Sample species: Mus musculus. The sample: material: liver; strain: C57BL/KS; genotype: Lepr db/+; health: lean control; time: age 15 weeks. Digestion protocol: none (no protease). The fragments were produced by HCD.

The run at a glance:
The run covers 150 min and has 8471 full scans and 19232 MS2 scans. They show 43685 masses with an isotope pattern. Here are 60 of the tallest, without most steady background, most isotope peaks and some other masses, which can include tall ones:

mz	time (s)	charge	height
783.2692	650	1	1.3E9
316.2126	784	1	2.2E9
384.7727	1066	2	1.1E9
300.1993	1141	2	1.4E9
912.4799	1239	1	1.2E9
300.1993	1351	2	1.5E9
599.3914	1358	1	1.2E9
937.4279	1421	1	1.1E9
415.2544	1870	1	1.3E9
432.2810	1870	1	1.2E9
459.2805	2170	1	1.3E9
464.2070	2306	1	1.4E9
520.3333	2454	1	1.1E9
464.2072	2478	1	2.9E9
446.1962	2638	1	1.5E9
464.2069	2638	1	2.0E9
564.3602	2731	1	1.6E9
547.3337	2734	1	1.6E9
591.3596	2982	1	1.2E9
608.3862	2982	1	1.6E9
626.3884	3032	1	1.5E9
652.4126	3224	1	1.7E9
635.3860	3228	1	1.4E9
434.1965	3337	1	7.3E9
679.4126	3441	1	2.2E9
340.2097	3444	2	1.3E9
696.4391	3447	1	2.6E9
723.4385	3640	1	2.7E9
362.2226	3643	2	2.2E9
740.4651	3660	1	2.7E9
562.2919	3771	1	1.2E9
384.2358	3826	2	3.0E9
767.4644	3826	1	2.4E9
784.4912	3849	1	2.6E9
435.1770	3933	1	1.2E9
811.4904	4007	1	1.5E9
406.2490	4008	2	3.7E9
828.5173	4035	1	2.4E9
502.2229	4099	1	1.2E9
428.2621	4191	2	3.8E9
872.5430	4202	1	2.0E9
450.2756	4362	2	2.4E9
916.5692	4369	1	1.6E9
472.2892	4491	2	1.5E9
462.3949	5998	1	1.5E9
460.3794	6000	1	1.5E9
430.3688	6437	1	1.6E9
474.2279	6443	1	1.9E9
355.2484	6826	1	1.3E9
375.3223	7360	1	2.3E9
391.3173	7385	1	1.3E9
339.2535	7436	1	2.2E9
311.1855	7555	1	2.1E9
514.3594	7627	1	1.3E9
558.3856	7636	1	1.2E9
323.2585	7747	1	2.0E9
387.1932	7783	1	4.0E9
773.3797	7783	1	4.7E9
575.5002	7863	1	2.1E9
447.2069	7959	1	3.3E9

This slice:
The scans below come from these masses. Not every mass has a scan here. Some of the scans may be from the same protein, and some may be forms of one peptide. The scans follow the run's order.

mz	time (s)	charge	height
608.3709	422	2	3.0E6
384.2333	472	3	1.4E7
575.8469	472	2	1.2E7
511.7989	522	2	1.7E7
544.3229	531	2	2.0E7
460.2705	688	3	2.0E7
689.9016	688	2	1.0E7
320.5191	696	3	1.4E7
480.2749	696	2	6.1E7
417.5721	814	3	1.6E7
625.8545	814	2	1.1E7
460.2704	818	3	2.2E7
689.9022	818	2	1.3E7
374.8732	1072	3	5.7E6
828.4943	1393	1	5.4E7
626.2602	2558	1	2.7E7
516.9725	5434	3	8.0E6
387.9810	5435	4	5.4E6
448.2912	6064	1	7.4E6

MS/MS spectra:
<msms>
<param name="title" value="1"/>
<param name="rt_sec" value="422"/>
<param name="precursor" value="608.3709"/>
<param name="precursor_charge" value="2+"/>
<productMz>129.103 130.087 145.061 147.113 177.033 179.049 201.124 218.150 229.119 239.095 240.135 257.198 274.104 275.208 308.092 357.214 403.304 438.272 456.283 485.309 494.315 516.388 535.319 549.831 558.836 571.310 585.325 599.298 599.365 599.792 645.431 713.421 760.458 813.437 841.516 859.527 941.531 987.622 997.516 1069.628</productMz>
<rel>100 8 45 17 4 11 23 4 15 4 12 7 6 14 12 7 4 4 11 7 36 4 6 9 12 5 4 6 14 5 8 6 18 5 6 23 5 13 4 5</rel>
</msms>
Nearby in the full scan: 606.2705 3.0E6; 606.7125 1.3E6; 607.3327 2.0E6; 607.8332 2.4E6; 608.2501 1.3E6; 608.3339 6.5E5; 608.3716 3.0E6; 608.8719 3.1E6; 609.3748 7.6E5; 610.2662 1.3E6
Matched peaks: [(147.113, "y1"), (275.208, "y2"), (403.304, "y3"), (516.388, "y4"), (645.431, "y5"), (760.458, "y6"), (859.527, "y7"), (987.622, "y8"), (494.315, "y8^2+"), (558.836, "y9^2+"), (229.119, "b2"), (357.214, "b3"), (456.283, "b4"), (571.310, "b5"), (813.437, "b7"), (941.531, "b8"), (1069.628, "b9"), (535.319, "b9^2+"), (129.103, "y1-H2O"), (130.087, "y1-NH3"), (257.198, "y2-H2O"), (841.516, "y7-H2O"), (485.309, "y8-H2O^2+"), (549.831, "y9-H2O^2+"), (438.272, "b4-H2O"), (201.124, "a2"), (599.365, "precursor-H2O^2+")]
Likeliest peptide: VEKVDELKKK
P(correct): 0.99

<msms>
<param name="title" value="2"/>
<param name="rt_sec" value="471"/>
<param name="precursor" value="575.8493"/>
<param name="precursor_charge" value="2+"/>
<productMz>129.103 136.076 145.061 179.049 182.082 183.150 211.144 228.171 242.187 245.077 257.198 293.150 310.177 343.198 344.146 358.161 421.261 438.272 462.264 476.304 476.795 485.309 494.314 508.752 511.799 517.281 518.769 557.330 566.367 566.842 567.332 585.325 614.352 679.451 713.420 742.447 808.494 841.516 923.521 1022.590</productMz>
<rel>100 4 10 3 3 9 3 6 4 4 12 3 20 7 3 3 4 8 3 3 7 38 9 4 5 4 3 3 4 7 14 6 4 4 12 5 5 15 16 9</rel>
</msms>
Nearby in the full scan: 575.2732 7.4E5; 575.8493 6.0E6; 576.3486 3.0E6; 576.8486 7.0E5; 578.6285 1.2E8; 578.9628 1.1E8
Matched peaks: [(182.082, "y1"), (310.177, "y2"), (438.272, "y3"), (566.367, "y4"), (679.451, "y5"), (808.494, "y6"), (923.521, "y7"), (462.264, "y7^2+"), (1022.590, "y8"), (511.799, "y8^2+"), (228.171, "b2"), (343.198, "b3"), (585.325, "b5"), (713.420, "b6"), (841.516, "b7"), (421.261, "b7^2+"), (485.309, "b8^2+"), (293.150, "y2-NH3"), (211.144, "b2-NH3"), (476.304, "b8-H2O^2+"), (476.795, "b8-NH3^2+"), (557.330, "a5"), (566.842, "precursor-H2O^2+"), (567.332, "precursor-NH3^2+"), (242.187, "internal LK"), (245.077, "internal DE"), (257.198, "internal KK"), (344.146, "internal VDE"), (358.161, "internal DEL"), (136.076, "immonium Y")]
Likeliest peptide: KVDELKKKY
P(correct): 0.90

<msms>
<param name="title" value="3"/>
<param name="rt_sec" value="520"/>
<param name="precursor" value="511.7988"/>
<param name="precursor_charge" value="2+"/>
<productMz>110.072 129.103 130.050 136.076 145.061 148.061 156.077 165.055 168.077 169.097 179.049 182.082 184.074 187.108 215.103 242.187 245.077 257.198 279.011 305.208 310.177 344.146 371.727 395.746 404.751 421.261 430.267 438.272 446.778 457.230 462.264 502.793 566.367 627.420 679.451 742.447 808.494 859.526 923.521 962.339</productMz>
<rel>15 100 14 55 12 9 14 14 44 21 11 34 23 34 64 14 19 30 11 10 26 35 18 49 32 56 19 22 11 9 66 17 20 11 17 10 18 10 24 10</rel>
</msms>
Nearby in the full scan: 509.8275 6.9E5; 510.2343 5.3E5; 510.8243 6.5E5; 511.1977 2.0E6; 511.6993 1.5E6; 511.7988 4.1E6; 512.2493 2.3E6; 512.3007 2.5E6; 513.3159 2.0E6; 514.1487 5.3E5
Compared with scan 2, the neutral mass is about 128.10 Da lighter. The peaks in common include scan 2's y1, y2, y3, y4, y5, y6, y7 and y7^2+. Shifted by that mass, divided by the ion's charge: scan 2's b3 to 215.103 (b2 here), b5 to 457.230 (b4 here), b8^2+ to 421.261 (b7^2+ here).
Matched peaks: [(182.082, "y1"), (310.177, "y2"), (438.272, "y3"), (566.367, "y4"), (679.451, "y5"), (808.494, "y6"), (404.751, "y6^2+"), (923.521, "y7"), (462.264, "y7^2+"), (215.103, "b2"), (344.146, "b3"), (457.230, "b4"), (421.261, "b7^2+"), (395.746, "y6-H2O^2+"), (187.108, "a2"), (502.793, "precursor-H2O^2+"), (242.187, "internal LK"), (245.077, "internal DE"), (257.198, "internal KK"), (136.076, "immonium Y")]
Likeliest peptide: VDELKKKY
P(correct): 0.99

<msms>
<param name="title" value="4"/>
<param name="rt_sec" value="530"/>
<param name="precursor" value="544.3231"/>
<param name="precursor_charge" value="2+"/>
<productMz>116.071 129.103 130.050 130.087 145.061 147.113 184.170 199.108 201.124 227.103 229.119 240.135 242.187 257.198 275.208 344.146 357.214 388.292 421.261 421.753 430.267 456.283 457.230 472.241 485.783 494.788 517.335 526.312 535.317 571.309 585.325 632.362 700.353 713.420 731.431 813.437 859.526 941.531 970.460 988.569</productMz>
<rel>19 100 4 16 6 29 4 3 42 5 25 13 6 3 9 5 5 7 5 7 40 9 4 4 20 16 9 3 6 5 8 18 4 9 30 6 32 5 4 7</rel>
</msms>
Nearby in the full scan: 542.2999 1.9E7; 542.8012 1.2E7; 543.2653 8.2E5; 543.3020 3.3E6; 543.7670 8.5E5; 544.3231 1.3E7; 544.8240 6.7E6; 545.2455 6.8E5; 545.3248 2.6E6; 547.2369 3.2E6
Against scan 1, this peptide measures about 128.10 Da lighter. Recurring here: that scan's b2, b3, b4, b5, b7, b8, y1 and y2. Shifted by that mass: that scan's y4 to 388.292 (y3 here), y5 to 517.335 (y4 here), y6 to 632.362 (y5 here), y7 to 731.431 (y6 here), y8 to 859.526 (y7 here).
Matched peaks: [(147.113, "y1"), (275.208, "y2"), (388.292, "y3"), (517.335, "y4"), (632.362, "y5"), (731.431, "y6"), (859.526, "y7"), (430.267, "y7^2+"), (988.569, "y8"), (494.788, "y8^2+"), (229.119, "b2"), (357.214, "b3"), (456.283, "b4"), (571.309, "b5"), (700.353, "b6"), (813.437, "b7"), (941.531, "b8"), (129.103, "y1-H2O"), (130.087, "y1-NH3"), (257.198, "y2-H2O"), (713.420, "y6-H2O"), (421.261, "y7-H2O^2+"), (421.753, "y7-NH3^2+"), (485.783, "y8-H2O^2+"), (201.124, "a2"), (535.317, "precursor-H2O^2+"), (242.187, "internal LK"), (344.146, "internal VDE"), (457.230, "internal VDEL"), (472.241, "internal EKVD")]
Likeliest peptide: VEKVDELKK
P(correct): 0.99

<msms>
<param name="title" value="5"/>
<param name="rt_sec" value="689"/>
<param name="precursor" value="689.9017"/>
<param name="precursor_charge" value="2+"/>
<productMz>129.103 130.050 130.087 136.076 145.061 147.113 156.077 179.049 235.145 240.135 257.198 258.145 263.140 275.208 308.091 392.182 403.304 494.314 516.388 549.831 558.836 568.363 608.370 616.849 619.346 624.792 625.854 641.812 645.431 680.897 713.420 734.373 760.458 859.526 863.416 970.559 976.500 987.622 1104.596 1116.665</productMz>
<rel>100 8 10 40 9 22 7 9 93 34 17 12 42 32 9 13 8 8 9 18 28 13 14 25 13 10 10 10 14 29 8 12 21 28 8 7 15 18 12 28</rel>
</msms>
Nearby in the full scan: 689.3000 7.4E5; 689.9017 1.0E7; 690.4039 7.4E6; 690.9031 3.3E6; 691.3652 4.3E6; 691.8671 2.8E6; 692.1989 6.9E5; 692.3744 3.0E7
Compared with scan 1, this peptide measures about 163.06 Da heavier. Shared peaks include scan 1's y3, y4, y5, y6, y7, y8, y8^2+ and y9^2+. Shifted by that mass: scan 1's b2 to 392.182 (b3 here), b4 to 619.346 (b5 here), b5 to 734.373 (b6 here), b7 to 976.500 (b8 here), b8 to 1104.596 (b9 here).
Matched peaks: [(147.113, "y1"), (275.208, "y2"), (403.304, "y3"), (516.388, "y4"), (645.431, "y5"), (760.458, "y6"), (859.526, "y7"), (987.622, "y8"), (494.314, "y8^2+"), (1116.665, "y9"), (558.836, "y9^2+"), (608.370, "y10^2+"), (263.140, "b2"), (392.182, "b3"), (619.346, "b5"), (734.373, "b6"), (863.416, "b7"), (976.500, "b8"), (1104.596, "b9"), (616.849, "b10^2+"), (129.103, "y1-H2O"), (130.087, "y1-NH3"), (257.198, "y2-H2O"), (549.831, "y9-H2O^2+"), (235.145, "a2"), (680.897, "precursor-H2O^2+"), (240.135, "internal EK-H2O"), (258.145, "internal EK"), (136.076, "immonium Y")]
Likeliest peptide: YVEKVDELKKK
P(correct): 0.99

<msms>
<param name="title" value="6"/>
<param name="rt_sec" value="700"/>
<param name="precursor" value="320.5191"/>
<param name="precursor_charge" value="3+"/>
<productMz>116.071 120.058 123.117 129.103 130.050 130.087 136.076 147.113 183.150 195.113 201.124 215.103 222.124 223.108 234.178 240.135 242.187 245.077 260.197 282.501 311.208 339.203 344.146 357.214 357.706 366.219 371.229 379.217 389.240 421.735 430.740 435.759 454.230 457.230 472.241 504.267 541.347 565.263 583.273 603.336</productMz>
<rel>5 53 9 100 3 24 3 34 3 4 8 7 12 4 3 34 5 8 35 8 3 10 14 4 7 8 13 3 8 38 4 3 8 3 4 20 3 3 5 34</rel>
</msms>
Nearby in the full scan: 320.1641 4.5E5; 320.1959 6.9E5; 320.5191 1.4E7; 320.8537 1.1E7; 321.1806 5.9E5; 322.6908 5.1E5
Against scan 4, this peptide measures about 128.10 Da lighter. The peaks in common include that scan's b3 and y1. Shifted by that mass, divided by the ion's charge: scan 4's y3 to 260.197 (y2 here), y4 to 389.240 (y3 here), y5 to 504.267 (y4 here), y6 to 603.336 (y5 here), y7^2+ to 366.219 (y6^2+ here).
Matched peaks: [(147.113, "y1"), (260.197, "y2"), (389.240, "y3"), (504.267, "y4"), (603.336, "y5"), (366.219, "y6^2+"), (430.740, "y7^2+"), (357.214, "b3"), (129.103, "y1-H2O"), (130.087, "y1-NH3"), (242.187, "y2-H2O"), (371.229, "y3-H2O"), (357.706, "y6-NH3^2+"), (421.735, "y7-H2O^2+"), (339.203, "b3-H2O"), (201.124, "a2"), (215.103, "internal VD"), (245.077, "internal DE"), (344.146, "internal VDE"), (457.230, "internal VDEL"), (472.241, "internal EKVD")]
Likeliest peptide: VEKVDELK
P(correct): 0.99

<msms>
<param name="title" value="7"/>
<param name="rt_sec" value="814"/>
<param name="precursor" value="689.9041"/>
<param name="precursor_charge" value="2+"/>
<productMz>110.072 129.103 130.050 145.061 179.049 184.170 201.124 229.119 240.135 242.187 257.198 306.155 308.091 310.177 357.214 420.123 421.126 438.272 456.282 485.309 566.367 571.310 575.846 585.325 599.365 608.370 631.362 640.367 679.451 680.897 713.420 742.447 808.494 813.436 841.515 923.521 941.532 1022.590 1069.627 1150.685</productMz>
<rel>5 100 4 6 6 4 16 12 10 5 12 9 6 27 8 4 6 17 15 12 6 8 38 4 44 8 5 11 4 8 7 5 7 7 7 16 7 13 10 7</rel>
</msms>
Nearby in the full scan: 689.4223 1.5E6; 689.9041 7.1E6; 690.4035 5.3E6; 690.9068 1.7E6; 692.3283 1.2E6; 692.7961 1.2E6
Relative to scan 1, this peptide measures about 163.07 Da heavier. Recurring here: that scan's b2, b3, b4, b5, b7, b8 and b9. Shifted by that mass: scan 1's y1 to 310.177 (y2 here), y2 to 438.272 (y3 here), y3 to 566.367 (y4 here), y4 to 679.451 (y5 here), y5 to 808.494 (y6 here).
Matched peaks: [(310.177, "y2"), (438.272, "y3"), (566.367, "y4"), (679.451, "y5"), (808.494, "y6"), (923.521, "y7"), (1022.590, "y8"), (1150.685, "y9"), (575.846, "y9^2+"), (640.367, "y10^2+"), (229.119, "b2"), (357.214, "b3"), (456.282, "b4"), (571.310, "b5"), (813.436, "b7"), (941.532, "b8"), (1069.627, "b9"), (599.365, "b10^2+"), (631.362, "y10-H2O^2+"), (201.124, "a2"), (680.897, "precursor-H2O^2+"), (242.187, "internal LK"), (257.198, "internal KK")]
Likeliest peptide: VEKVDELKKKY
P(correct): 0.99

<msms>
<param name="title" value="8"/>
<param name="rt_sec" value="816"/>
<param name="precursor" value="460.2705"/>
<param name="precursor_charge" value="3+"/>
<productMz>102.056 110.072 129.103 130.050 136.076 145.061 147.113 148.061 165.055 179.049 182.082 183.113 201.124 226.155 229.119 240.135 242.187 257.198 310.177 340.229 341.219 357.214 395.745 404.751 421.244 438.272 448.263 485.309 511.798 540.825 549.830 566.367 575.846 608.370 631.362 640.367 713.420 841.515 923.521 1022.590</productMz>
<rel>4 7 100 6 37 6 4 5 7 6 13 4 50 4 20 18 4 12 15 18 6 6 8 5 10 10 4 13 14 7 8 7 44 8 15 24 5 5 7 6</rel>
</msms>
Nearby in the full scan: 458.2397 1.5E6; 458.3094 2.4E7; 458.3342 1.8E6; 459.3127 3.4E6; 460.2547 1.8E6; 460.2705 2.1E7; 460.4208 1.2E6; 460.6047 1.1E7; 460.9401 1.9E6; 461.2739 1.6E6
The same neutral mass as scan 7, at another charge and at about the same time. Shared peaks include that scan's b3, y2, y3, y4, y7, y8, y9^2+ and y10^2+.
Matched peaks: [(182.082, "y1"), (310.177, "y2"), (438.272, "y3"), (566.367, "y4"), (340.229, "y5^2+"), (404.751, "y6^2+"), (923.521, "y7"), (1022.590, "y8"), (511.798, "y8^2+"), (575.846, "y9^2+"), (640.367, "y10^2+"), (229.119, "b2"), (357.214, "b3"), (421.244, "y3-NH3"), (395.745, "y6-H2O^2+"), (631.362, "y10-H2O^2+"), (201.124, "a2"), (242.187, "internal LK"), (257.198, "internal KK"), (102.056, "immonium E"), (136.076, "immonium Y")]
Likeliest peptide: VEKVDELKKKY
P(correct): 0.99

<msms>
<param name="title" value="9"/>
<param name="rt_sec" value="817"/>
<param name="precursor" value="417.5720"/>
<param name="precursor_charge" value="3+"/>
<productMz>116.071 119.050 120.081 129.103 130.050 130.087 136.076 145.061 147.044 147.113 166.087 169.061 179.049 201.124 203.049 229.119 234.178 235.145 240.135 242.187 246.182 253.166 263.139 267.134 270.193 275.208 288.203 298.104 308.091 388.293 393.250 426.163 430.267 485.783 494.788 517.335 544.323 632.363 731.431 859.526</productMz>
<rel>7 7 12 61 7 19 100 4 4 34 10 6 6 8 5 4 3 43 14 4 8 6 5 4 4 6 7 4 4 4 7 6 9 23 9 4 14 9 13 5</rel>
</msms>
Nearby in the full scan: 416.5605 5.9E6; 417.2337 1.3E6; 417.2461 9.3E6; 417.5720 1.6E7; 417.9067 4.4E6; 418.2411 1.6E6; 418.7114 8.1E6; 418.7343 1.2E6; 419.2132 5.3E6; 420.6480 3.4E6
Compared with scan 5, this peptide measures about 128.09 Da lighter. The peaks in common include scan 5's b2, y1 and y2. Shifted by that mass: scan 5's y4 to 388.293 (y3 here), y5 to 517.335 (y4 here), y6 to 632.363 (y5 here), y7 to 731.431 (y6 here), y8 to 859.526 (y7 here).
Matched peaks: [(147.113, "y1"), (275.208, "y2"), (388.293, "y3"), (517.335, "y4"), (632.363, "y5"), (731.431, "y6"), (859.526, "y7"), (430.267, "y7^2+"), (494.788, "y8^2+"), (544.323, "y9^2+"), (263.139, "b2"), (129.103, "y1-H2O"), (130.087, "y1-NH3"), (485.783, "y8-H2O^2+"), (235.145, "a2"), (201.124, "internal VE-CO"), (229.119, "internal VE"), (242.187, "internal LK"), (136.076, "immonium Y")]
Likeliest peptide: YVEKVDELKK
P(correct): 0.99

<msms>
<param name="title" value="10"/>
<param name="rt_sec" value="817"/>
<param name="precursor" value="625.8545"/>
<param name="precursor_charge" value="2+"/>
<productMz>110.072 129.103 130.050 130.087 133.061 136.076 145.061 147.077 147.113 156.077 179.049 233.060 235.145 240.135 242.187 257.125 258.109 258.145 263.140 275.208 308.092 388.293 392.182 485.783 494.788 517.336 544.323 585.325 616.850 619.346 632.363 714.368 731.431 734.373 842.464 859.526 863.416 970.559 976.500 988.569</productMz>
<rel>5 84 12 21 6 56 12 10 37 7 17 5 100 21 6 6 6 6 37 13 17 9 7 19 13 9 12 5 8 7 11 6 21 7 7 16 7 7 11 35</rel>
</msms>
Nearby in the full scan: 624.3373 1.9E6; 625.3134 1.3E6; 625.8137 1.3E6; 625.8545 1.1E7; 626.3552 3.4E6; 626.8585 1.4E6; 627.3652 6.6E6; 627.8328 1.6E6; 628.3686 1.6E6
Same neutral mass as scan 9, in a different charge state and at about the same time. Shared peaks include that scan's y2, y3, y4, y5, y6, y7, y8^2+ and y9^2+.
Matched peaks: [(147.113, "y1"), (275.208, "y2"), (388.293, "y3"), (517.336, "y4"), (632.363, "y5"), (731.431, "y6"), (859.526, "y7"), (988.569, "y8"), (494.788, "y8^2+"), (544.323, "y9^2+"), (263.140, "b2"), (392.182, "b3"), (619.346, "b5"), (734.373, "b6"), (863.416, "b7"), (976.500, "b8"), (129.103, "y1-H2O"), (130.087, "y1-NH3"), (970.559, "y8-H2O"), (485.783, "y8-H2O^2+"), (235.145, "a2"), (616.850, "precursor-H2O^2+"), (240.135, "internal EK-H2O"), (242.187, "internal LK"), (258.145, "internal EK"), (136.076, "immonium Y")]
Likeliest peptide: YVEKVDELKK
P(correct): 0.99

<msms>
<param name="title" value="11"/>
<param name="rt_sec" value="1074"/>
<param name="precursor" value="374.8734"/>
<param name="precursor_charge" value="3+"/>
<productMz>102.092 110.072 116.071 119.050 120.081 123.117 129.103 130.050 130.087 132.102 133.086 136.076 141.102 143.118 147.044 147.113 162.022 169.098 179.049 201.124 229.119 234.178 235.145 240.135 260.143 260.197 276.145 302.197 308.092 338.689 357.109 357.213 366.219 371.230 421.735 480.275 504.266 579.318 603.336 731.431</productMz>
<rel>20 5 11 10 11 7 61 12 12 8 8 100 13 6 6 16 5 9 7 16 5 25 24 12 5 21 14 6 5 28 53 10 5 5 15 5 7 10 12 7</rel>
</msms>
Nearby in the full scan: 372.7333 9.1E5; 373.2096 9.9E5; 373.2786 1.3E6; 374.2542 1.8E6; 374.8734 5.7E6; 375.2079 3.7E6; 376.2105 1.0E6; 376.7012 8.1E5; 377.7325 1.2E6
Relative to scan 9, this peptide measures about 128.10 Da lighter. Shared peaks include scan 9's y1. Shifted by that mass, divided by the ion's charge: that scan's y3 to 260.197 (y2 here), y5 to 504.266 (y4 here), y6 to 603.336 (y5 here), y7 to 731.431 (y6 here), y7^2+ to 366.219 (y6^2+ here).
Matched peaks: [(147.113, "y1"), (260.197, "y2"), (504.266, "y4"), (603.336, "y5"), (731.431, "y6"), (366.219, "y6^2+"), (480.275, "y8^2+"), (129.103, "y1-H2O"), (130.087, "y1-NH3"), (371.230, "y3-H2O"), (357.213, "y6-H2O^2+"), (421.735, "y7-H2O^2+"), (235.145, "a2"), (136.076, "immonium Y")]
Likeliest peptide: YVEKVDELK
P(correct): 0.99

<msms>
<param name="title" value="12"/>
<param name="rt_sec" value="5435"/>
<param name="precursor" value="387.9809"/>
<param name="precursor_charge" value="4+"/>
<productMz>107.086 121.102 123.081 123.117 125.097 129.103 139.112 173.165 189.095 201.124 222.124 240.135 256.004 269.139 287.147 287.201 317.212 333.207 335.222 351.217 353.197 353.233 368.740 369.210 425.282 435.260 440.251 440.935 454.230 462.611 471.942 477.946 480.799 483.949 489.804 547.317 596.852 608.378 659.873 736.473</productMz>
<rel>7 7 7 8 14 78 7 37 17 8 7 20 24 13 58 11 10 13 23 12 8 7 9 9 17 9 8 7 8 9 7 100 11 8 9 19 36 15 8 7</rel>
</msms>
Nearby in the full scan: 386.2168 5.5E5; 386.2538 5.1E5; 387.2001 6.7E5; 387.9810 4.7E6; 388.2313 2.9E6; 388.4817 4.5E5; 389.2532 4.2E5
Compared with scan 8, this peptide measures about 170.10 Da heavier. Moved by the same mass, divided by the ion's charge: scan 8's y3 to 608.378 (y5 here), y4 to 736.473 (y6 here), y5^2+ to 425.282 (y7^2+ here), y6^2+ to 489.804 (y8^2+ here), y8^2+ to 596.852 (y10^2+ here).
Matched peaks: [(608.378, "y5"), (736.473, "y6"), (368.740, "y6^2+"), (425.282, "y7^2+"), (489.804, "y8^2+"), (547.317, "y9^2+"), (596.852, "y10^2+"), (440.935, "y11^3+"), (483.949, "y12^3+"), (480.799, "y8-H2O^2+"), (201.124, "a2")]
Likeliest peptide: VEKVDELKKKYGI
P(correct): 0.99

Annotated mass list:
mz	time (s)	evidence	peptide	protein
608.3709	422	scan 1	VEKVDELKKK	Dbi
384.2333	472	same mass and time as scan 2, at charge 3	KVDELKKKY	Dbi
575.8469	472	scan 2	KVDELKKKY	Dbi
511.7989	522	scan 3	VDELKKKY	Dbi
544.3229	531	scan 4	VEKVDELKK	Dbi
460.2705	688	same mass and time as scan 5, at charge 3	YVEKVDELKKK	Dbi
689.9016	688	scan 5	YVEKVDELKKK	Dbi
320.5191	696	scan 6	VEKVDELK	Dbi
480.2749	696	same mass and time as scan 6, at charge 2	VEKVDELK	Dbi
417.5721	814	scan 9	YVEKVDELKK	Dbi
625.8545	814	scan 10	YVEKVDELKK	Dbi
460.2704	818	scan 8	VEKVDELKKKY	Dbi
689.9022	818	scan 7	VEKVDELKKKY	Dbi
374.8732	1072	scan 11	YVEKVDELK	Dbi
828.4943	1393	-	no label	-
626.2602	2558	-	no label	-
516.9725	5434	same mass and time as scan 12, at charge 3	VEKVDELKKKYGI	Dbi
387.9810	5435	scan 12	VEKVDELKKKYGI	Dbi
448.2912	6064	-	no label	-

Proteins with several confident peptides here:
- Scans 1, 2, 3, 4, 5, 6, 7, 8, 9, 10, 11 and 12: 10 peptides of Acyl-CoA-binding protein (Dbi, P31786). These scans cover residues 74-87 of its 87 residues.